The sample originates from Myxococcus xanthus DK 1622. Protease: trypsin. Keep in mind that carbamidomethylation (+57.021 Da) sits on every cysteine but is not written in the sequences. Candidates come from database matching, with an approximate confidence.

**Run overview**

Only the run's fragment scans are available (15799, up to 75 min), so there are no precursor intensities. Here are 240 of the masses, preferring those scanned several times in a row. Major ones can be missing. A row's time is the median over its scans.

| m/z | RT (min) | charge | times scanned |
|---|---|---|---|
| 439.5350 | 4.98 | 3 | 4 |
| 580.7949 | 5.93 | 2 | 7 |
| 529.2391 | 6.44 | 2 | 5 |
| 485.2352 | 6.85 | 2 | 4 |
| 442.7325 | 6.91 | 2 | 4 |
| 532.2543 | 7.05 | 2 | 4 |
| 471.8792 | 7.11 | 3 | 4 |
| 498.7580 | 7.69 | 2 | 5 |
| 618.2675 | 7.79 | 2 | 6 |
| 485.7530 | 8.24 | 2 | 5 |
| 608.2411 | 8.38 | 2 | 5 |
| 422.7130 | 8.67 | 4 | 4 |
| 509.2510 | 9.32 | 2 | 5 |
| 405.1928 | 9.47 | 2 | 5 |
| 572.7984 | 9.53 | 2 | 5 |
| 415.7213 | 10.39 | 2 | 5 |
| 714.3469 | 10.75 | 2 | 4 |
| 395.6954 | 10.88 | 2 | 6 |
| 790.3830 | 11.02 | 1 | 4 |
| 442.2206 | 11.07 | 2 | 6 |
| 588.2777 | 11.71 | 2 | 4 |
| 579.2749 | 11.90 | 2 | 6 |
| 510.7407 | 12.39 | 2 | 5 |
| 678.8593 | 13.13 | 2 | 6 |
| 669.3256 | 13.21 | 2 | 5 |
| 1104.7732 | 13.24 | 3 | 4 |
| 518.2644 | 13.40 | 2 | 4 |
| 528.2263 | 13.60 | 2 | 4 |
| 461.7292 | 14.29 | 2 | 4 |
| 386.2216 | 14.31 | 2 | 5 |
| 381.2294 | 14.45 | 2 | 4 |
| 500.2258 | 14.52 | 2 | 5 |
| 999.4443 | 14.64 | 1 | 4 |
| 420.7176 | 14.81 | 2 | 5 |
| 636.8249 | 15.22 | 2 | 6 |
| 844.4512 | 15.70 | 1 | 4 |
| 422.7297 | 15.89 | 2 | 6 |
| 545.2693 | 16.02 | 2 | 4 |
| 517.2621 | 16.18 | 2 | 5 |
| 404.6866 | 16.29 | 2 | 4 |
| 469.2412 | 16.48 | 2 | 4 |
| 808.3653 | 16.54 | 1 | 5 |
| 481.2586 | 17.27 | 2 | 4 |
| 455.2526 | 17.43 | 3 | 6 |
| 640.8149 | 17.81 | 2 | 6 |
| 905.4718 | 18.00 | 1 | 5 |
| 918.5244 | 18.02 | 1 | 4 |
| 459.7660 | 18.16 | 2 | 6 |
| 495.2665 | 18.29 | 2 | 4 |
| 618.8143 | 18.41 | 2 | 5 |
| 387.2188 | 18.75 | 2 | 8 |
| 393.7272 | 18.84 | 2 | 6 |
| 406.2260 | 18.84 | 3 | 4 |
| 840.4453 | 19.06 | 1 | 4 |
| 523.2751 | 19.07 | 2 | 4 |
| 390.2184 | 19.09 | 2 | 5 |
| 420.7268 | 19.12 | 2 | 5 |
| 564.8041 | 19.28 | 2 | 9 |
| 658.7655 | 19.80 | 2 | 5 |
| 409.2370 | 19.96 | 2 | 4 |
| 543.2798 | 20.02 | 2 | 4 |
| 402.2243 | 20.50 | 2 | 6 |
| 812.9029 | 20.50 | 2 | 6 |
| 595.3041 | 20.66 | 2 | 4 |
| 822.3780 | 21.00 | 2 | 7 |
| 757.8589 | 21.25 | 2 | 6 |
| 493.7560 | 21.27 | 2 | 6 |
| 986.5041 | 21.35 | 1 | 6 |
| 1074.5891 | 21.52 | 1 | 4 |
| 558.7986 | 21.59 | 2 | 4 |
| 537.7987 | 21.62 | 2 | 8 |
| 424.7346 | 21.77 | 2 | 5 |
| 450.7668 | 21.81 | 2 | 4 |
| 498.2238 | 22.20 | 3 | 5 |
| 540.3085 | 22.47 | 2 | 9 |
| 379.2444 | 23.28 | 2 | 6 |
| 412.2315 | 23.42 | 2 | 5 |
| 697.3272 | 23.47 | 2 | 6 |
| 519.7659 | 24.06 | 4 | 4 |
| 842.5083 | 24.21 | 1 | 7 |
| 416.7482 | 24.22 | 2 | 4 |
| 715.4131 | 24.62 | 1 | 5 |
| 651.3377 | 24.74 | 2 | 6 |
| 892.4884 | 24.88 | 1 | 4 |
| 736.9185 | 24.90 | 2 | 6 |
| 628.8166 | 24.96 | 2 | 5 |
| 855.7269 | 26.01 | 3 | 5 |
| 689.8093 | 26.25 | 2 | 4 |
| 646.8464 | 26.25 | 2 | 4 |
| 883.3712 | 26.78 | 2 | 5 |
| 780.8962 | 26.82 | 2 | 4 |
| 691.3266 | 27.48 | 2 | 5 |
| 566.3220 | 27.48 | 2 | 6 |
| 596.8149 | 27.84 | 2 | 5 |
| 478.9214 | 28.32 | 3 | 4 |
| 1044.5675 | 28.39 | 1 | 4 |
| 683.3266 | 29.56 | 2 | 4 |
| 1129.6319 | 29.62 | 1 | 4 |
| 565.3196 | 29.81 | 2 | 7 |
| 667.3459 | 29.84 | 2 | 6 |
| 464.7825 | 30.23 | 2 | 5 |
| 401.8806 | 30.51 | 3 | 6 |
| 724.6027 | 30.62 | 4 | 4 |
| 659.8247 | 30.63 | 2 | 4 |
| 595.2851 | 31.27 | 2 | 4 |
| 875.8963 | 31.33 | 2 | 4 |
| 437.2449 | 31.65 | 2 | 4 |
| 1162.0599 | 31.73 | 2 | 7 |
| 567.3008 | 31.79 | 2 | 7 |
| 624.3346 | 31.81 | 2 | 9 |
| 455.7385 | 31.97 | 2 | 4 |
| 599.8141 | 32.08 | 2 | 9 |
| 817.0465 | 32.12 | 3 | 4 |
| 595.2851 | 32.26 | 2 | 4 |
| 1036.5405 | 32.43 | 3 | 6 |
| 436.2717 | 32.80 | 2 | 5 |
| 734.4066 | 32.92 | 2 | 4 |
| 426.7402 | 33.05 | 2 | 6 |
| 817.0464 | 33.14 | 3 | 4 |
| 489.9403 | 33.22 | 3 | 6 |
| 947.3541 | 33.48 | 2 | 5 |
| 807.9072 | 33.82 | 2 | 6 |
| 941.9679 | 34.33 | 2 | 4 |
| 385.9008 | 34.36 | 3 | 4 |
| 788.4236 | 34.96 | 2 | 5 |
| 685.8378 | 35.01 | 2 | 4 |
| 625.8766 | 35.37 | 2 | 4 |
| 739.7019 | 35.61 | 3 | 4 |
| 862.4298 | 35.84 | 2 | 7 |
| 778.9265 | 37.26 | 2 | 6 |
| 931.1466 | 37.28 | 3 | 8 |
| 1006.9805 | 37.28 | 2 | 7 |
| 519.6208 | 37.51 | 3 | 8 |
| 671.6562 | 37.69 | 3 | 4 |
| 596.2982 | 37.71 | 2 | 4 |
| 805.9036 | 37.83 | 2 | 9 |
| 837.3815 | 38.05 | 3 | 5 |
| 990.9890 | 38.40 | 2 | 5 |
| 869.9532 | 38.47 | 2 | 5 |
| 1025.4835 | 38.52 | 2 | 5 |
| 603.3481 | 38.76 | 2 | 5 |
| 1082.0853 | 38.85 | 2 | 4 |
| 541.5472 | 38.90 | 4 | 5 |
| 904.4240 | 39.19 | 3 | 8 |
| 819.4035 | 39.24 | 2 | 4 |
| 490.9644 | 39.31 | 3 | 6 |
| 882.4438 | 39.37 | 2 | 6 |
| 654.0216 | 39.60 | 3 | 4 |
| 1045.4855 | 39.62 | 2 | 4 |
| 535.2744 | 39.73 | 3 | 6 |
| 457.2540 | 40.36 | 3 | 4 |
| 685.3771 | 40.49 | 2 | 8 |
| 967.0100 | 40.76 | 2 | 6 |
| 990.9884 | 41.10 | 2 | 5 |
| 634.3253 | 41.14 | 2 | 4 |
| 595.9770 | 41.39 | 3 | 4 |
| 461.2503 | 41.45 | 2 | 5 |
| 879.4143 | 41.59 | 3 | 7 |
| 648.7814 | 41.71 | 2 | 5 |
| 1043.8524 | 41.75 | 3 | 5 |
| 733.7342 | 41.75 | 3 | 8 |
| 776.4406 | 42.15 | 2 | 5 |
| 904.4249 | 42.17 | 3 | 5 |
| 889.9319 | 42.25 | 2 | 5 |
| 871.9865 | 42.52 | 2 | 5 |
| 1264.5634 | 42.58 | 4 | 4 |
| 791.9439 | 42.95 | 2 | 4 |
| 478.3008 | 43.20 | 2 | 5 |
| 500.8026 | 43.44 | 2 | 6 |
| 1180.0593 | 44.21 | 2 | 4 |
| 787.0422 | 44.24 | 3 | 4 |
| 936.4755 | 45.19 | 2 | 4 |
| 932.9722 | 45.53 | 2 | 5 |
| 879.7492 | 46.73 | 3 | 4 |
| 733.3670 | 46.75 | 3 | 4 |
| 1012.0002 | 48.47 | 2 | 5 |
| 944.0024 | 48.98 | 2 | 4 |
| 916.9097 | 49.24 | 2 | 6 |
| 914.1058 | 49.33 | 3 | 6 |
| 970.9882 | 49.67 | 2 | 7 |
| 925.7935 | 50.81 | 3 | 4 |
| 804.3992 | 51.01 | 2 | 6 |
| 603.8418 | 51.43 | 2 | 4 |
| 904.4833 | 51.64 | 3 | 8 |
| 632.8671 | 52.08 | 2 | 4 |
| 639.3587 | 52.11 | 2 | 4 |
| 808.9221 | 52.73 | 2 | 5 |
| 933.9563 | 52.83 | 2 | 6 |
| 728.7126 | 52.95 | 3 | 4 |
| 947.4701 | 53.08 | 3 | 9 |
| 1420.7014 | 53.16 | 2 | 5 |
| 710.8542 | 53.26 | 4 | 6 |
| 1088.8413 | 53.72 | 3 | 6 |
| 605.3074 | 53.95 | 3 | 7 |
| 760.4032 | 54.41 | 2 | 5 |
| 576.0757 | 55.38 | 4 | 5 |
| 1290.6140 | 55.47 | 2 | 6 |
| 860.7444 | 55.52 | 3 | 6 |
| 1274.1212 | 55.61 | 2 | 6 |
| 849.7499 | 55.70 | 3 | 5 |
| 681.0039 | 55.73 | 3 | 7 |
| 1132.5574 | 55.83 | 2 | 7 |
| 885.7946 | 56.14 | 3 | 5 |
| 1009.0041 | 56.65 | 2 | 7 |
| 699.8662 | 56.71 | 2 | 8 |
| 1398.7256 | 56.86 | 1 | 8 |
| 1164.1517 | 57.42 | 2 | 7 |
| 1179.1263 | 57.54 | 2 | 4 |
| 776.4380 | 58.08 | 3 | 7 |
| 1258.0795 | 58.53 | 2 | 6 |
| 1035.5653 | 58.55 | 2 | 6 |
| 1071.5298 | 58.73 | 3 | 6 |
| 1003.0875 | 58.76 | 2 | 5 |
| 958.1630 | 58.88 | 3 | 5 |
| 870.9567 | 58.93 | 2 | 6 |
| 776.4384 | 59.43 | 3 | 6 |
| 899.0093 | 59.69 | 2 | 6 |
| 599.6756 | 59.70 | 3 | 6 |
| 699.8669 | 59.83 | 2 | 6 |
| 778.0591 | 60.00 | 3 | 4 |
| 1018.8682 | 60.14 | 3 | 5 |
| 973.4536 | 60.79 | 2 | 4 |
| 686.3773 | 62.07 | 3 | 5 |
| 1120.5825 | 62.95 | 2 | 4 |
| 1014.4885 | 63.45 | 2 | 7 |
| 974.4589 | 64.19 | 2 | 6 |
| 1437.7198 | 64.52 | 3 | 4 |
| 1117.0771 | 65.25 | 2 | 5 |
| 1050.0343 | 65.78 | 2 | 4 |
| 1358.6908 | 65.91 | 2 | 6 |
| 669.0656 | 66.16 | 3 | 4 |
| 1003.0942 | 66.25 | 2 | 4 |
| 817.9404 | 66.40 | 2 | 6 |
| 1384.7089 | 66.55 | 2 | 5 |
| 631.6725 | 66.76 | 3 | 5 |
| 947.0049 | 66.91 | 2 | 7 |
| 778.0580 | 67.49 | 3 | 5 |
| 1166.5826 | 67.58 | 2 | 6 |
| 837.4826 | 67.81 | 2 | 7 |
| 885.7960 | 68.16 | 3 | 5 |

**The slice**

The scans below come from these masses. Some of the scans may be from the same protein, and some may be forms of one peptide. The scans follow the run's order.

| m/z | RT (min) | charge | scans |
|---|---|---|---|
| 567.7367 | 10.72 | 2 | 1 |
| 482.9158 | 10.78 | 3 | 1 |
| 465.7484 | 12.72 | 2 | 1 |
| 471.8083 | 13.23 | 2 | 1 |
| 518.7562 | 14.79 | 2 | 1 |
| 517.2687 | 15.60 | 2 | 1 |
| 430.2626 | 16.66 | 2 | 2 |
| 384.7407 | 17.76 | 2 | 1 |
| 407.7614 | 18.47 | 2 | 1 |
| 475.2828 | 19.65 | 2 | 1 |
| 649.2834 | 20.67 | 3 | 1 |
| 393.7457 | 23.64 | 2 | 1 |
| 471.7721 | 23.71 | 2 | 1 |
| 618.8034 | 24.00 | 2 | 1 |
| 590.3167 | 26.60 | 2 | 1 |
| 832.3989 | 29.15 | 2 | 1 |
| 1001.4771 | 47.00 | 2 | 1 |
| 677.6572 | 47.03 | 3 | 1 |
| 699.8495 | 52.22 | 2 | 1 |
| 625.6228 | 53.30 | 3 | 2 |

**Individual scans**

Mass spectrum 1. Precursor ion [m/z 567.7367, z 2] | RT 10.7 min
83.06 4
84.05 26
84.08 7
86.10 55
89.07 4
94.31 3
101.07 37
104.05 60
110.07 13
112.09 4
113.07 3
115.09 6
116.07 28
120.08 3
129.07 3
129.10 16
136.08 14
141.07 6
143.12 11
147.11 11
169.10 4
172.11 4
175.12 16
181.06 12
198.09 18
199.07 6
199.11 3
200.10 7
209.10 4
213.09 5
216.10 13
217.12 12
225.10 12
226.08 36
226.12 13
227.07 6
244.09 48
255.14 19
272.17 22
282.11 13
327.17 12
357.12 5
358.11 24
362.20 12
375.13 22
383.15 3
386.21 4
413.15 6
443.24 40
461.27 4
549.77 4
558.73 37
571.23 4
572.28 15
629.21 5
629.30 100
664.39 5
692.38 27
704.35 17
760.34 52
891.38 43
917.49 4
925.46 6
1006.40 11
Call: QDMMGEGNPR
Estimated probability: 99%
Protein: Uncharacterized protein (MXAN_3989, Q1D5A4)
Ions assigned:
- 175.12: y1+
- 272.17: y2+
- 386.21: y3+
- 443.24: y4+
- 572.28: y5+
- 629.30: y6+
- 760.34: y7+
- 891.38: y8+
- 1006.40: y9+
- 244.09: b2+
- 375.13: b3+
- 255.14: y2-NH3+
- 226.08: b2-H2O+
- 227.07: b2-NH3+
- 357.12: b3-H2O+
- 358.11: b3-NH3+
- 101.07: a1+
- 216.10: a2+
- 558.73: precursor-H2O++
- 84.05: Imm-E-H2O
- 104.05: Imm-M
- 112.09: Imm-R-NH3

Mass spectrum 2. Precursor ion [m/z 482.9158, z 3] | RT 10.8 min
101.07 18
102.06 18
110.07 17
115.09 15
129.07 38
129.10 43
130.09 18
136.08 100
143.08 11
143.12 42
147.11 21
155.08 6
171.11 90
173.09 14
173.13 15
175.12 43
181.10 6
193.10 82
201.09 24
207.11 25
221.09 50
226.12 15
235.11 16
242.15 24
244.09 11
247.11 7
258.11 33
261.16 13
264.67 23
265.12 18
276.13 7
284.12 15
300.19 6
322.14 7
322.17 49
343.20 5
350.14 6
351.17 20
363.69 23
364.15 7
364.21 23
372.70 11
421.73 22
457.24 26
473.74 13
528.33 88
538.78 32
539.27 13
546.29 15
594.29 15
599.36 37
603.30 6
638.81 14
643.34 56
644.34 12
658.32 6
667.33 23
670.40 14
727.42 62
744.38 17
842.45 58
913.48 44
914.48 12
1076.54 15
Call: LGAEYADGAAPQKR
Estimated probability: 99%
Protein: Dipeptidase (MXAN_6589, Q1CY13)
Ions assigned:
- 175.12: y1+
- 528.33: y4+
- 264.67: y4++
- 599.36: y5+
- 300.19: y5++
- 670.40: y6+
- 727.42: y7+
- 364.21: y7++
- 842.45: y8+
- 421.73: y8++
- 913.48: y9+
- 457.24: y9++
- 1076.54: y10+
- 538.78: y10++
- 603.30: y11++
- 638.81: y12++
- 667.33: y13++
- 171.11: b2+
- 242.15: b3+
- 594.29: y11-H2O++
- 658.32: y13-H2O++
- 143.12: a2+
- 115.09: internal AA-CO
- 129.07: internal GA
- 143.08: internal AA
- 173.09: internal AE-CO
- 201.09: internal AE
- 207.11: internal YA-CO
- 226.12: internal PQ
- 235.11: internal YA
- 244.09: internal ADG
- 258.11: internal GAE
- 350.14: internal YAD
- 364.15: internal AEY
- 101.07: Imm-Q
- 102.06: Imm-E
- 136.08: Imm-Y

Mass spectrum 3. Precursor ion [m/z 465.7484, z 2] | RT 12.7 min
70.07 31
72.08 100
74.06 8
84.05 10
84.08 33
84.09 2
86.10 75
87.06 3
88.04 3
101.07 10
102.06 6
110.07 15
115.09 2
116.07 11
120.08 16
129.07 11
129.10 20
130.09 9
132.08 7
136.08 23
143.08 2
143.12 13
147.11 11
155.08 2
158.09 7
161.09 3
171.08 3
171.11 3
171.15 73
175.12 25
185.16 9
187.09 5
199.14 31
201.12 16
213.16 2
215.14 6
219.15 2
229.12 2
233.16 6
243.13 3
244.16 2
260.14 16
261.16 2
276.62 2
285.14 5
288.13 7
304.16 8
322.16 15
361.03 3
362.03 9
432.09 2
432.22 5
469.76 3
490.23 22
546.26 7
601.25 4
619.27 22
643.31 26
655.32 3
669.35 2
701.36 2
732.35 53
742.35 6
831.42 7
Call: VVLEGEER
Estimated probability: 99%
Protein: DUF2381 family protein (MXAN_4483, Q1D3X1)
Ions assigned:
- 175.12: y1+
- 304.16: y2+
- 490.23: y4+
- 619.27: y5+
- 732.35: y6+
- 831.42: y7+
- 199.14: b2+
- 158.09: y1-NH3+
- 171.15: a2+
- 185.16: internal VL-CO
- 213.16: internal VL
- 215.14: internal LE-CO
- 243.13: internal LE
- 72.08: Imm-V
- 84.05: Imm-E-H2O
- 86.10: Imm-L/I
- 102.06: Imm-E

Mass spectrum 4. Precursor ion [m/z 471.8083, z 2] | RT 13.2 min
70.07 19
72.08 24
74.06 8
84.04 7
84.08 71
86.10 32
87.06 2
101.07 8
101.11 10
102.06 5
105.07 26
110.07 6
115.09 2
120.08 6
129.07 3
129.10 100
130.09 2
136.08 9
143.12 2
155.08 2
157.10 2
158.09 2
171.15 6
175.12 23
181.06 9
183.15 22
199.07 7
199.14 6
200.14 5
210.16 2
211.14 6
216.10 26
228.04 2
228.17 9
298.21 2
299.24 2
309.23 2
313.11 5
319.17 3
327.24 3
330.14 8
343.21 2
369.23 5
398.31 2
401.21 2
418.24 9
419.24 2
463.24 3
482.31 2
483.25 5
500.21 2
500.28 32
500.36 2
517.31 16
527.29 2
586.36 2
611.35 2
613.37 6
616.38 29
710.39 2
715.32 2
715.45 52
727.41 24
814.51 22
Call: KVVVVVGSR
Estimated probability: 99%
Protein: Uncharacterized protein (MXAN_3989, Q1D5A4)
Ions assigned:
- 175.12: y1+
- 319.17: y3+
- 418.24: y4+
- 517.31: y5+
- 616.38: y6+
- 715.45: y7+
- 814.51: y8+
- 228.17: b2+
- 327.24: b3+
- 158.09: y1-NH3+
- 401.21: y4-NH3+
- 500.28: y5-NH3+
- 210.16: b2-H2O+
- 211.14: b2-NH3+
- 309.23: b3-H2O+
- 101.11: a1+
- 299.24: a3+
- 298.21: internal VVV
- 72.08: Imm-V
- 84.08: Imm-K-NH3

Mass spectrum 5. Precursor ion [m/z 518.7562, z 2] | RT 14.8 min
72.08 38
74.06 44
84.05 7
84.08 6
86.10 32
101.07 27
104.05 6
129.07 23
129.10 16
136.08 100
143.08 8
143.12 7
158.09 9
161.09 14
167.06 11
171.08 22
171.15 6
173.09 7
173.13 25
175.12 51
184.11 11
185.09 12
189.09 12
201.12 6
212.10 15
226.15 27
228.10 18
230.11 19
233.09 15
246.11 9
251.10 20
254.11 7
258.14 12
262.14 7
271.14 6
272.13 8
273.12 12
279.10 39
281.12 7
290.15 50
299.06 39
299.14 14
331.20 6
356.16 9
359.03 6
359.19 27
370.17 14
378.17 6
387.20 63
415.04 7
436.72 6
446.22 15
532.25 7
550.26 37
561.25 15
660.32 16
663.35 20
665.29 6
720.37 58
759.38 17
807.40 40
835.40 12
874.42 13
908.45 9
Call: GATSGIYPN[Deamidated]R
Estimated probability: 98%
Protein: Lipoprotein (MXAN_6574, Q1CY27)
Ions assigned:
- 175.12: y1+
- 290.15: y2+
- 387.20: y3+
- 550.26: y4+
- 663.35: y5+
- 720.37: y6+
- 807.40: y7+
- 908.45: y8+
- 129.07: b2+
- 230.11: b3+
- 158.09: y1-NH3+
- 272.13: y2-H2O+
- 273.12: y2-NH3+
- 370.17: y3-NH3+
- 532.25: y4-H2O+
- 212.10: b3-H2O+
- 299.14: b4-H2O+
- 356.16: b5-H2O+
- 101.07: a2+
- 161.09: internal TS-CO
- 171.08: internal TS-H2O
- 173.09: internal AT
- 189.09: internal TS
- 228.10: internal TSG-H2O
- 246.11: internal TSG
- 258.14: internal SGI
- 359.19: internal TSGI
- 74.06: Imm-T
- 86.10: Imm-L/I
- 136.08: Imm-Y

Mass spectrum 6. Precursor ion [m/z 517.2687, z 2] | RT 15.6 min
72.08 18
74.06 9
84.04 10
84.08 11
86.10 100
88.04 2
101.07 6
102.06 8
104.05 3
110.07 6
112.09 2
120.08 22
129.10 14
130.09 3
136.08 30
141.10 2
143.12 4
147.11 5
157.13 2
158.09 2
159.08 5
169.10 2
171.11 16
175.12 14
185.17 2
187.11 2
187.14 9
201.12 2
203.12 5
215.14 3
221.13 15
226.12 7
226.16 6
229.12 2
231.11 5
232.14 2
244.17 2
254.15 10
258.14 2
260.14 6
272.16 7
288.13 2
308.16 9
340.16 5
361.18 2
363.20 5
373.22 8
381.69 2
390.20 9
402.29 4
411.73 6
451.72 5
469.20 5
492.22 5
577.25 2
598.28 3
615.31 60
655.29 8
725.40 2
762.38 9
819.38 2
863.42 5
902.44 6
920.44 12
Call: IGTFPQNEK
Estimated probability: 99%
Protein: Dipeptidase (MXAN_6589, Q1CY13)
Ions assigned:
- 147.11: y1+
- 390.20: y3+
- 615.31: y5+
- 308.16: y5++
- 762.38: y6+
- 381.69: y6++
- 863.42: y7+
- 920.44: y8+
- 171.11: b2+
- 272.16: b3+
- 129.10: y1-H2O+
- 130.09: y1-NH3+
- 258.14: y2-H2O+
- 598.28: y5-NH3+
- 902.44: y8-H2O+
- 451.72: y8-H2O++
- 254.15: b3-H2O+
- 143.12: a2+
- 244.17: a3+
- 159.08: internal GT
- 226.12: internal PQ
- 340.16: internal PQN
- 469.20: internal PQNE
- 74.06: Imm-T
- 84.04: Imm-E-H2O
- 84.08: Imm-K-NH3
- 86.10: Imm-L/I
- 101.07: Imm-Q
- 102.06: Imm-E
- 120.08: Imm-F

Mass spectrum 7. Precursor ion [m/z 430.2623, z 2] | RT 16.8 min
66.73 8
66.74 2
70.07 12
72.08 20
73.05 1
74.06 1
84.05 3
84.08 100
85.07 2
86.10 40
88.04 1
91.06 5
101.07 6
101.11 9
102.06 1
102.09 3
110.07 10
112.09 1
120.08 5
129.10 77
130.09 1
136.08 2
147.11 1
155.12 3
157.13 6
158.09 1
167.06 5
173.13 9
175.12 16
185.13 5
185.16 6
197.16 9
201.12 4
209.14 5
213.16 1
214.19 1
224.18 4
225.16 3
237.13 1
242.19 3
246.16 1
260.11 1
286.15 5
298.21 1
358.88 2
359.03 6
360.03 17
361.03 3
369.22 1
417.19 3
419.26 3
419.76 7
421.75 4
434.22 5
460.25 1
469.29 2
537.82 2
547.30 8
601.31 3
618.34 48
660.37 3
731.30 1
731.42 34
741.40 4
Call: KLALMQR
Estimated probability: 99%
Protein: cytochrome-c oxidase (ccoNO, Q1D0Z3)
Ions assigned:
- 175.12: y1+
- 434.22: y3+
- 547.30: y4+
- 618.34: y5+
- 731.42: y6+
- 242.19: b2+
- 158.09: y1-NH3+
- 286.15: y2-NH3+
- 417.19: y3-NH3+
- 601.31: y5-NH3+
- 224.18: b2-H2O+
- 225.16: b2-NH3+
- 101.11: a1+
- 214.19: a2+
- 421.75: precursor-NH3++
- 298.21: internal LAL
- 84.05: Imm-Q-NH3
- 84.08: Imm-K-NH3
- 86.10: Imm-L/I
- 101.07: Imm-Q
- 112.09: Imm-R-NH3

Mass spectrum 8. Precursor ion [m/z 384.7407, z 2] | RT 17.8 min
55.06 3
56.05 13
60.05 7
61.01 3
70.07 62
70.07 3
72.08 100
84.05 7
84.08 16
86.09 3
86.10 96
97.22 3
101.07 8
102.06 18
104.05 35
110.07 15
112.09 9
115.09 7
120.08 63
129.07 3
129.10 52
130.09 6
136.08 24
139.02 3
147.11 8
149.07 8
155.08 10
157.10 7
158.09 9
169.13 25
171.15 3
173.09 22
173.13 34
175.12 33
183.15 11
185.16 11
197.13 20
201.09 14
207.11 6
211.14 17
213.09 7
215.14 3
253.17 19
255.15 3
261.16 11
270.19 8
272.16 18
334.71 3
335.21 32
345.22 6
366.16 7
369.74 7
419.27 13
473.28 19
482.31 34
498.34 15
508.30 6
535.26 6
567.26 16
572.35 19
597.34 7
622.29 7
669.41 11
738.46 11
Call: VPVQLGR
Estimated probability: 99%
Protein: Efflux transporter, RND family, MFP subunit (MXAN_7147, Q1CWG3)
Ions assigned:
- 175.12: y1+
- 345.22: y3+
- 473.28: y4+
- 572.35: y5+
- 669.41: y6+
- 335.21: y6++
- 197.13: b2+
- 158.09: y1-NH3+
- 169.13: a2+
- 70.07: Imm-P
- 72.08: Imm-V
- 84.05: Imm-Q-NH3
- 86.10: Imm-L/I
- 101.07: Imm-Q
- 112.09: Imm-R-NH3

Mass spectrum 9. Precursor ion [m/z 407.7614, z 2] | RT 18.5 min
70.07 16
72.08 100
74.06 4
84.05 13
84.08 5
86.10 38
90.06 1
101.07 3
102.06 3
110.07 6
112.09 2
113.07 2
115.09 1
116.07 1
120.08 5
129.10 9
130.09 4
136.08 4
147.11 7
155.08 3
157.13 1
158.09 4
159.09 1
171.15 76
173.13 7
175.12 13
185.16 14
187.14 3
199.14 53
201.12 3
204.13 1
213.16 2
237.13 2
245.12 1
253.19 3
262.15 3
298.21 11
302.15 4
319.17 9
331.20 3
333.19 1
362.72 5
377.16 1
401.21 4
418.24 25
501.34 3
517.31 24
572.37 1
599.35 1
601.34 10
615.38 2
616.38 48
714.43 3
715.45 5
Against scan 4, this peptide measures about 128.09 Da lighter. The peaks in common include that scan's y1+, y3+, y4+, y5+, y6+ and y7+. Moved by the same mass: scan 4's b3+ to 199.14 (b2+ here).
Call: VVVVVGSR
Estimated probability: 99%
Protein: Uncharacterized protein (MXAN_3989, Q1D5A4)
Ions assigned:
- 175.12: y1+
- 262.15: y2+
- 319.17: y3+
- 418.24: y4+
- 517.31: y5+
- 616.38: y6+
- 715.45: y7+
- 199.14: b2+
- 298.21: b3+
- 158.09: y1-NH3+
- 245.12: y2-NH3+
- 302.15: y3-NH3+
- 401.21: y4-NH3+
- 599.35: y6-NH3+
- 171.15: a2+
- 72.08: Imm-V
- 112.09: Imm-R-NH3

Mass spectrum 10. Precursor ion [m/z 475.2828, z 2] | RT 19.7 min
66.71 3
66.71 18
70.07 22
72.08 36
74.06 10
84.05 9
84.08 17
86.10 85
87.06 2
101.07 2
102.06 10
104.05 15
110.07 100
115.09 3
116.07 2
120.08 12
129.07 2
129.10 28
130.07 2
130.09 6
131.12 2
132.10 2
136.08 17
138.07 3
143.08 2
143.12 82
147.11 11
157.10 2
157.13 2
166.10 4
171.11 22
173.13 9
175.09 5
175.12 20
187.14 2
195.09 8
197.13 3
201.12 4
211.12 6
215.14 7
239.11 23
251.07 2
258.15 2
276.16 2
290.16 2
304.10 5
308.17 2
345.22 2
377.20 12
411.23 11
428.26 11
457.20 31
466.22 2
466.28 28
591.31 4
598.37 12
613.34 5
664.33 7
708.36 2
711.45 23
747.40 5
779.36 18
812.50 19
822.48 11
Call: HTLAVPGVR
Estimated probability: 99%
Protein: Cation efflux family protein (MXAN_3043, Q1D7X1)
Ions assigned:
- 175.12: y1+
- 428.26: y4+
- 598.37: y6+
- 711.45: y7+
- 812.50: y8+
- 239.11: b2+
- 411.23: y4-NH3+
- 211.12: a2+
- 466.28: precursor-H2O++
- 129.10: internal GV-CO
- 143.12: internal AV-CO
- 157.10: internal GV
- 171.11: internal AV
- 187.14: internal TL-CO
- 197.13: internal VP
- 215.14: internal TL
- 70.07: Imm-P
- 72.08: Imm-V
- 74.06: Imm-T
- 86.10: Imm-L/I
- 110.07: Imm-H

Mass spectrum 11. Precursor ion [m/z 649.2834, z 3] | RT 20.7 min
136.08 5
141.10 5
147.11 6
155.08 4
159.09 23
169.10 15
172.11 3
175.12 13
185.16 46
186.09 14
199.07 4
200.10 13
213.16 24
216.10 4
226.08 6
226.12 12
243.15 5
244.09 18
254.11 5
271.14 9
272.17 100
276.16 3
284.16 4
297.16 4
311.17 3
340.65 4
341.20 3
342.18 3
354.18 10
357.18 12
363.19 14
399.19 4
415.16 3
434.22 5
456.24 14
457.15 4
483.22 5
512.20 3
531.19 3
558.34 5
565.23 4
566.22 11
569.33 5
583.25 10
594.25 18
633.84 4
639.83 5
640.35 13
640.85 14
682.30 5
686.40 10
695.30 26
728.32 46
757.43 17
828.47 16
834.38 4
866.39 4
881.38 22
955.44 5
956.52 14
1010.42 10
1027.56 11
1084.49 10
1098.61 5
Call: NENGPAPAGQEWTCASEK
Estimated probability: 99%
Protein: Lipoprotein (MXAN_6574, Q1CY27)
Ions assigned:
- 147.11: y1+
- 276.16: y2+
- 363.19: y3+
- 434.22: y4+
- 594.25: y5+
- 695.30: y6+
- 881.38: y7+
- 1010.42: y8+
- 682.30: y12++
- 244.09: b2+
- 415.16: b4+
- 512.20: b5+
- 583.25: b6+
- 226.08: b2-H2O+
- 565.23: b6-H2O+
- 566.22: b6-NH3+
- 216.10: a2+
- 226.12: internal GPA
- 297.16: internal APAG
- 354.18: internal PAGQ
- 483.22: internal PAGQE
- 159.09: Imm-W
Further peaks fit a co-eluting peptide: QAAAQAAQAAAGLR (2+), giving y1+ 175.12, b2+ 200.10, b3+ 271.14, b4+ 342.18, y8+ 757.43, y9+ 828.47, y10+ 956.52, y11+ 1027.56

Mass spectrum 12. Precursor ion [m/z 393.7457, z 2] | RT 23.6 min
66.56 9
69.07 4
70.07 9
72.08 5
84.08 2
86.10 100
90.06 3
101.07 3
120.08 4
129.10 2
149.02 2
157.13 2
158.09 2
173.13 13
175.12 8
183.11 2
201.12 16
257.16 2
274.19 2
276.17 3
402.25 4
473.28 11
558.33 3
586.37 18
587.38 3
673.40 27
Call: ISLAQVR
Estimated probability: 99%
Protein: Kinesin (MXAN_3009, Q1D805)
Ions assigned:
- 175.12: y1+
- 274.19: y2+
- 402.25: y3+
- 473.28: y4+
- 586.37: y5+
- 673.40: y6+
- 201.12: b2+
- 158.09: y1-NH3+
- 257.16: y2-NH3+
- 183.11: b2-H2O+
- 173.13: a2+
- 72.08: Imm-V
- 86.10: Imm-L/I
- 101.07: Imm-Q

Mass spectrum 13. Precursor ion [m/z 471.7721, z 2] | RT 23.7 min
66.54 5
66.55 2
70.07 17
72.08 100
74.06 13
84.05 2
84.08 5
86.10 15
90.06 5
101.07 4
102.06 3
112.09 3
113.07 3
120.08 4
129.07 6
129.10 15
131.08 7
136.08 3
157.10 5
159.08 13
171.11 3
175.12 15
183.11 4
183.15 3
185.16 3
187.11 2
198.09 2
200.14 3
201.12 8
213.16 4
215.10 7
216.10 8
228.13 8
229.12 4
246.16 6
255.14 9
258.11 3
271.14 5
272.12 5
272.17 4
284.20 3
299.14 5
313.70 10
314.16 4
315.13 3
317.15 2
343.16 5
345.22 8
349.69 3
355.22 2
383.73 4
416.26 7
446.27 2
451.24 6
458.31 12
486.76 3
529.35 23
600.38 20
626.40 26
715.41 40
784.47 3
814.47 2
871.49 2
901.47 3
Call: AGVDAALVAR
Estimated probability: 99%
Protein: Kinesin (MXAN_3009, Q1D805)
Ions assigned:
- 175.12: y1+
- 246.16: y2+
- 345.22: y3+
- 458.31: y4+
- 529.35: y5+
- 600.38: y6+
- 715.41: y7+
- 814.47: y8+
- 871.49: y9+
- 129.07: b2+
- 228.13: b3+
- 343.16: b4+
- 349.69: y7-NH3++
- 101.07: a2+
- 200.14: a3+
- 129.10: internal GV-CO
- 157.10: internal GV
- 171.11: internal VA
- 185.16: internal LV-CO
- 187.11: internal VD-CO
- 213.16: internal LV
- 215.10: internal VD
- 258.11: internal DAA
- 272.12: internal GVD
- 284.20: internal ALV
- 72.08: Imm-V
- 86.10: Imm-L/I
- 112.09: Imm-R-NH3

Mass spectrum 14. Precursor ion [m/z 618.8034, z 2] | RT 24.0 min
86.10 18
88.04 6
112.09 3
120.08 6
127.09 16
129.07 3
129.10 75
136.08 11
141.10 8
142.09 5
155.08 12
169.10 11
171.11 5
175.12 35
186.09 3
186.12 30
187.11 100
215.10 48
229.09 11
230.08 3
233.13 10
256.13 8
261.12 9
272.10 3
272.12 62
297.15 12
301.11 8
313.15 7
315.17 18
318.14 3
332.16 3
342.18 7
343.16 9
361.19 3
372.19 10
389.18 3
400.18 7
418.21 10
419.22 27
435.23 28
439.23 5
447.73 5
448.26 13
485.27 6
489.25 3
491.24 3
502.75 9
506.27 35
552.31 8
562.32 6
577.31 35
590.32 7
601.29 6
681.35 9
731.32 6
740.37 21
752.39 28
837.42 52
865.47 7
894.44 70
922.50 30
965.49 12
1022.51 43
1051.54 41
Call: DVGAGPYAAPYR
Estimated probability: 99%
Protein: Dipeptidase (MXAN_6589, Q1CY13)
Ions assigned:
- 175.12: y1+
- 435.23: y3+
- 506.27: y4+
- 577.31: y5+
- 740.37: y6+
- 837.42: y7+
- 419.22: y7++
- 894.44: y8+
- 447.73: y8++
- 965.49: y9+
- 1022.51: y10+
- 215.10: b2+
- 272.12: b3+
- 343.16: b4+
- 400.18: b5+
- 418.21: y3-NH3+
- 489.25: y4-NH3+
- 88.04: a1+
- 187.11: a2+
- 315.17: a4+
- 372.19: a5+
- 127.09: internal GP-CO
- 129.07: internal GA
- 141.10: internal AP-CO
- 155.08: internal GP
- 169.10: internal AP
- 186.09: internal GAG
- 233.13: internal PY-CO
- 261.12: internal PY
- 318.14: internal GPY
- 332.16: internal PYA
- 389.18: internal AGPY
- 112.09: Imm-R-NH3
- 136.08: Imm-Y

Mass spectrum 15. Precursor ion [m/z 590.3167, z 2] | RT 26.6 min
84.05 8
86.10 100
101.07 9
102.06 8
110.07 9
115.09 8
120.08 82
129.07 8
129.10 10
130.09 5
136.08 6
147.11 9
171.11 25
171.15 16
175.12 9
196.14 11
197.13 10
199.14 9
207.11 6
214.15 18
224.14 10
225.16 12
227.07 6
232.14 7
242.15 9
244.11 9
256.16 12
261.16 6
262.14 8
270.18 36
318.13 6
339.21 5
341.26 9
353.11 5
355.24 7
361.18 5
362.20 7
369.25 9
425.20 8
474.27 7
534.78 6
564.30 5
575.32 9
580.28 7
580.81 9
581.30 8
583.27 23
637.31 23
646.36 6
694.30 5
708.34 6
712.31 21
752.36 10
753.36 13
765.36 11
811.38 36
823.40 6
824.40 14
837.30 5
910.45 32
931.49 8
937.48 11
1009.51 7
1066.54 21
Call: IGVVVEGTYDK
Estimated probability: 99%
Protein: Cytochrome c-type biogenesis protein CcmE (ccmE, Q1D7C0)
Ions assigned:
- 147.11: y1+
- 262.14: y2+
- 425.20: y3+
- 583.27: y5+
- 712.31: y6+
- 811.38: y7+
- 910.45: y8+
- 1066.54: y10+
- 171.11: b2+
- 270.18: b3+
- 369.25: b4+
- 129.10: y1-H2O+
- 130.09: y1-NH3+
- 694.30: y6-H2O+
- 341.26: a4+
- 171.15: internal VV-CO
- 199.14: internal VV
- 355.24: internal GVVV
- 84.05: Imm-E-H2O
- 86.10: Imm-L/I
- 102.06: Imm-E
- 136.08: Imm-Y
Further peaks fit a co-eluting peptide: FSSCGGGGGSFGAGGGFGSR (3+), giving y1+ 175.12, y6+ 580.28, y7+ 637.31, y8+ 708.34, y9+ 765.36

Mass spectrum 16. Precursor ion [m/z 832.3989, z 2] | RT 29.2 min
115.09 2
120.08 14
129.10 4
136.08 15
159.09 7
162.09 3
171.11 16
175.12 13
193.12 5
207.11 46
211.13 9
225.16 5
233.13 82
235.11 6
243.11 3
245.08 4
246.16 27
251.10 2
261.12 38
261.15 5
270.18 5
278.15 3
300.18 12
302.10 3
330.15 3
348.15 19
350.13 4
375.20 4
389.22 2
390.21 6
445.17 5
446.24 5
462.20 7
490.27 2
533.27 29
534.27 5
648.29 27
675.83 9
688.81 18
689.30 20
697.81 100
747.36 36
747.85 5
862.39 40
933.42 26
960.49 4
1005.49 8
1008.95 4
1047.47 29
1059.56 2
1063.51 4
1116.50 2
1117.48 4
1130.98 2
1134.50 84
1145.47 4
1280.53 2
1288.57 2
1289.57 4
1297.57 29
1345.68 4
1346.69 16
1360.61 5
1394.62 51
Call: LGVPYSNADVDSAEAR
Estimated probability: 99%
Protein: cytochrome-c oxidase (ccoNO, Q1D0Z3)
Ions assigned:
- 175.12: y1+
- 246.16: y2+
- 375.20: y3+
- 446.24: y4+
- 533.27: y5+
- 648.29: y6+
- 747.36: y7+
- 862.39: y8+
- 933.42: y9+
- 1047.47: y10+
- 1134.50: y11+
- 1297.57: y12+
- 1394.62: y13+
- 697.81: y13++
- 171.11: b2+
- 270.18: b3+
- 1116.50: y11-H2O+
- 1117.48: y11-NH3+
- 1280.53: y12-NH3+
- 688.81: y13-H2O++
- 689.30: y13-NH3++
- 233.13: internal PY-CO
- 251.10: internal YS
- 261.12: internal PY
- 330.15: internal PYS-H2O
- 348.15: internal PYS
- 462.20: internal PYSN
- 136.08: Imm-Y

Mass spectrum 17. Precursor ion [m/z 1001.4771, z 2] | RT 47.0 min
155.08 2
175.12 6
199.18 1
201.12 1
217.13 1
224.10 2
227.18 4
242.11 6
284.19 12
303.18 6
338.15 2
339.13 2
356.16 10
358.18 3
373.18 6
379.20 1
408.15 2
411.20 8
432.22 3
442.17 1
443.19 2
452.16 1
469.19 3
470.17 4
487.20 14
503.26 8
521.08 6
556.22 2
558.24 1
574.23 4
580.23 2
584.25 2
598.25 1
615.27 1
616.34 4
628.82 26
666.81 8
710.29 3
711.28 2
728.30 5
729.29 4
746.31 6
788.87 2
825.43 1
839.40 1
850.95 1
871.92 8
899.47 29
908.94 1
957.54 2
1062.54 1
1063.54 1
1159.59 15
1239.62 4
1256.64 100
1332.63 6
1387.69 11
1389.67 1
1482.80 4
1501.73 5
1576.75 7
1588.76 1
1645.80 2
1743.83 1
Call: ATSPGSNMPPYPWLAEQR
Estimated probability: 99%
Protein: cytochrome-c oxidase (ccoNO, Q1D0Z3)
Ions assigned:
- 175.12: y1+
- 303.18: y2+
- 432.22: y3+
- 503.26: y4+
- 616.34: y5+
- 899.47: y7+
- 1062.54: y8+
- 1159.59: y9+
- 1256.64: y10+
- 628.82: y10++
- 1387.69: y11+
- 1501.73: y12+
- 1588.76: y13+
- 871.92: y15++
- 746.31: b8+
- 1239.62: y10-NH3+
- 155.08: b2-H2O+
- 242.11: b3-H2O+
- 598.25: b7-NH3+
- 728.30: b8-H2O+
- 729.29: b8-NH3+
- 356.16: internal PGSN
- 358.18: internal PPY
- 487.20: internal PGSNM
- 584.25: internal PGSNMP
- 1063.54: y8+ 13C

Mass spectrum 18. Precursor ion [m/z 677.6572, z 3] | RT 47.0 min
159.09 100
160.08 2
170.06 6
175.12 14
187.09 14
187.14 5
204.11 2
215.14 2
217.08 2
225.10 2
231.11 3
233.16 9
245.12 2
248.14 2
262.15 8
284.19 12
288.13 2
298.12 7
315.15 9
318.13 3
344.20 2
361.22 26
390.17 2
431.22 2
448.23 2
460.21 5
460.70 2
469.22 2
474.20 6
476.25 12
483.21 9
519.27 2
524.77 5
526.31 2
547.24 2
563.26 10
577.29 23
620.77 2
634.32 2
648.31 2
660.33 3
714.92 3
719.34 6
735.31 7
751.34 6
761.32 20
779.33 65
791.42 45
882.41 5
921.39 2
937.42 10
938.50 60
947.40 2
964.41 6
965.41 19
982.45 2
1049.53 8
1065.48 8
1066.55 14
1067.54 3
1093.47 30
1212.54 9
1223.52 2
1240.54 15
Call: RGAYDDTWQFITTDVSR
Estimated probability: 99%
Protein: Lipoprotein (MXAN_6574, Q1CY27)
Ions assigned:
- 175.12: y1+
- 262.15: y2+
- 361.22: y3+
- 476.25: y4+
- 577.29: y5+
- 791.42: y7+
- 938.50: y8+
- 1066.55: y9+
- 448.23: b4+
- 563.26: b5+
- 779.33: b7+
- 390.17: b7++
- 965.41: b8+
- 483.21: b8++
- 1093.47: b9+
- 547.24: b9++
- 1240.54: b10+
- 620.77: b10++
- 245.12: y2-NH3+
- 344.20: y3-NH3+
- 660.33: y6-H2O+
- 1049.53: y9-NH3+
- 524.77: y9-H2O++
- 761.32: b7-H2O+
- 947.40: b8-H2O+
- 474.20: b8-H2O++
- 1223.52: b10-NH3+
- 751.34: a7+
- 937.42: a8+
- 1065.48: a9+
- 1212.54: a10+
- 187.14: internal IT-CO
- 215.14: internal IT
- 217.08: internal DT
- 288.13: internal TW
- 315.15: internal WQ
- 318.13: internal TTD
- 159.09: Imm-W

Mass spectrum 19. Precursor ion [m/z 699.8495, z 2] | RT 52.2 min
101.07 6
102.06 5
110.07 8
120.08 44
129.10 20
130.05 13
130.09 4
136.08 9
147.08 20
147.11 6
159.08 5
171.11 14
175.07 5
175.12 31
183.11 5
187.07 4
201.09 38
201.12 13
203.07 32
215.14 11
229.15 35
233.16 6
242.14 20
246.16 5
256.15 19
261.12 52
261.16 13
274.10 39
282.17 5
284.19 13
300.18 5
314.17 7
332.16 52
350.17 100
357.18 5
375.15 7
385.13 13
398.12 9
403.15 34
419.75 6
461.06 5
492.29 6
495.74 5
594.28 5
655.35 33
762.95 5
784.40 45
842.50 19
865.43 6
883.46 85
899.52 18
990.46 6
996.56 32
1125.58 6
Call: SDAEIVEYFVAR
Estimated probability: 99%
Protein: Cytochrome c-type biogenesis protein (MXAN_3235, Q1D7D9)
Ions assigned:
- 175.12: y1+
- 246.16: y2+
- 492.29: y4+
- 655.35: y5+
- 784.40: y6+
- 883.46: y7+
- 996.56: y8+
- 1125.58: y9+
- 203.07: b2+
- 274.10: b3+
- 403.15: b4+
- 385.13: b4-H2O+
- 175.07: a2+
- 375.15: a4+
- 159.08: internal DA-CO
- 171.11: internal VA
- 187.07: internal DA
- 201.09: internal AE
- 314.17: internal AEI
- 102.06: Imm-E
- 120.08: Imm-F
- 136.08: Imm-Y

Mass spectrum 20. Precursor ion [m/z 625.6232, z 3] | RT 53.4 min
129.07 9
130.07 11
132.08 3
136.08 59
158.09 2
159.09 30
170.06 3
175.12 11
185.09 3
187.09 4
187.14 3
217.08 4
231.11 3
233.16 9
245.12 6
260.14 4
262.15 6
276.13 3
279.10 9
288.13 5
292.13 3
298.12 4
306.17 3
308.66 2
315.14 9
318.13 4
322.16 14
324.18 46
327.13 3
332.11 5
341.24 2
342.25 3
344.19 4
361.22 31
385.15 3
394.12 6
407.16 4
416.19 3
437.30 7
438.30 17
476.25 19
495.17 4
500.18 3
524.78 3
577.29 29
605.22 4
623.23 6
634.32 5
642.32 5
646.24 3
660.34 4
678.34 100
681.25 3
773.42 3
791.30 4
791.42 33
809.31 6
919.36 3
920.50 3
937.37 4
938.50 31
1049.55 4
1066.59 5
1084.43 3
Relative to scan 18, this peptide measures about 156.10 Da lighter. Recurring here: scan 18's y1+, y2+, y3+, y4+, y5+, y7+ and y8+. Moved by the same mass: that scan's b4+ to 292.13 (b3+ here), b5+ to 407.16 (b4+ here), b7+ to 623.23 (b6+ here), b8+ to 809.31 (b7+ here), b9+ to 937.37 (b8+ here).
Call: GAYDDTWQFITTDVSR
Estimated probability: 99%
Protein: Lipoprotein (MXAN_6574, Q1CY27)
Ions assigned:
- 175.12: y1+
- 262.15: y2+
- 361.22: y3+
- 476.25: y4+
- 577.29: y5+
- 678.34: y6+
- 791.42: y7+
- 938.50: y8+
- 129.07: b2+
- 292.13: b3+
- 407.16: b4+
- 623.23: b6+
- 809.31: b7+
- 937.37: b8+
- 1084.43: b9+
- 158.09: y1-NH3+
- 245.12: y2-NH3+
- 344.19: y3-NH3+
- 660.34: y6-H2O+
- 773.42: y7-H2O+
- 524.78: y9-H2O++
- 605.22: b6-H2O+
- 791.30: b7-H2O+
- 919.36: b8-H2O+
- 217.08: internal DT
- 260.14: internal TW-CO
- 276.13: internal QF
- 279.10: internal YD
- 288.13: internal TW
- 315.14: internal WQ
- 318.13: internal TTD
- 332.11: internal DDT
- 394.12: internal YDD
- 416.19: internal TWQ
- 495.17: internal YDDT
- 136.08: Imm-Y
- 159.09: Imm-W

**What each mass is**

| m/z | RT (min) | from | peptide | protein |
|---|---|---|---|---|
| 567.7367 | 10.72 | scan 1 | QDMMGEGNPR | Uncharacterized protein (Q1D5A4) |
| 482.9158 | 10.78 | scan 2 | LGAEYADGAAPQKR | Dipeptidase (Q1CY13) |
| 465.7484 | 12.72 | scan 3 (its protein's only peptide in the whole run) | VVLEGEER | DUF2381 family protein (Q1D3X1) (rests on one peptide) |
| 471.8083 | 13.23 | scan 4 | KVVVVVGSR | Uncharacterized protein (Q1D5A4) |
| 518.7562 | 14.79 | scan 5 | GATSGIYPN[Deamidated]R | Lipoprotein (Q1CY27) |
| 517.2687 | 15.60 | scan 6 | IGTFPQNEK | Dipeptidase (Q1CY13) |
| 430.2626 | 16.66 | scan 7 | KLALMQR | ccoNO |
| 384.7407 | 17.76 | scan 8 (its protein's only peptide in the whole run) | VPVQLGR | Efflux transporter, RND family, MFP subunit (Q1CWG3) (rests on one peptide) |
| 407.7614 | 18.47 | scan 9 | VVVVVGSR | Uncharacterized protein (Q1D5A4) |
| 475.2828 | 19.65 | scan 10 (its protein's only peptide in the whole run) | HTLAVPGVR | Cation efflux family protein (Q1D7X1) (rests on one peptide) |
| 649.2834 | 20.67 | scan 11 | NENGPAPAGQEWTCASEK | Lipoprotein (Q1CY27) |
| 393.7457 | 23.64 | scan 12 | ISLAQVR | Kinesin (Q1D805) |
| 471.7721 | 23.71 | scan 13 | AGVDAALVAR | Kinesin (Q1D805) |
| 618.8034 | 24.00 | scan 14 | DVGAGPYAAPYR | Dipeptidase (Q1CY13) |
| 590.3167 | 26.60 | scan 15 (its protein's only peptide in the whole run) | IGVVVEGTYDK | ccmE (rests on one peptide) |
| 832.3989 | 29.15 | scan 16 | LGVPYSNADVDSAEAR | ccoNO |
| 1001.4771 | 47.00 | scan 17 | ATSPGSNMPPYPWLAEQR | ccoNO |
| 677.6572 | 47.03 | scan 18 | RGAYDDTWQFITTDVSR | Lipoprotein (Q1CY27) |
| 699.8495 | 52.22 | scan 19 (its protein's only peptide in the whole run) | SDAEIVEYFVAR | Cytochrome c-type biogenesis protein (Q1D7D9) (rests on one peptide) |
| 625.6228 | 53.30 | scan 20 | GAYDDTWQFITTDVSR | Lipoprotein (Q1CY27) |

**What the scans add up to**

- Scans 1, 4 and 9: 3 peptides of Uncharacterized protein (MXAN_3989, Q1D5A4). These scans cover residues 60-68 and 79-88 of its 205 residues.
- Scans 2, 6 and 14: 3 peptides of Dipeptidase (MXAN_6589, Q1CY13). These scans cover residues 205-213, 273-286 and 320-331 of its 567 residues.
- Scans 5, 11, 18 and 20: 4 peptides of Lipoprotein (MXAN_6574, Q1CY27). These scans cover residues 112-129, 263-272 and 438-454 of its 513 residues.
- Scans 7, 16 and 17: 3 peptides of cytochrome-c oxidase (ccoNO, Q1D0Z3). These scans cover residues 678-695 and 704-726 of its 793 residues.
- Scans 12 and 13: 2 peptides of Kinesin (MXAN_3009, Q1D805). These scans cover residues 129-135 and 182-191 of its 760 residues.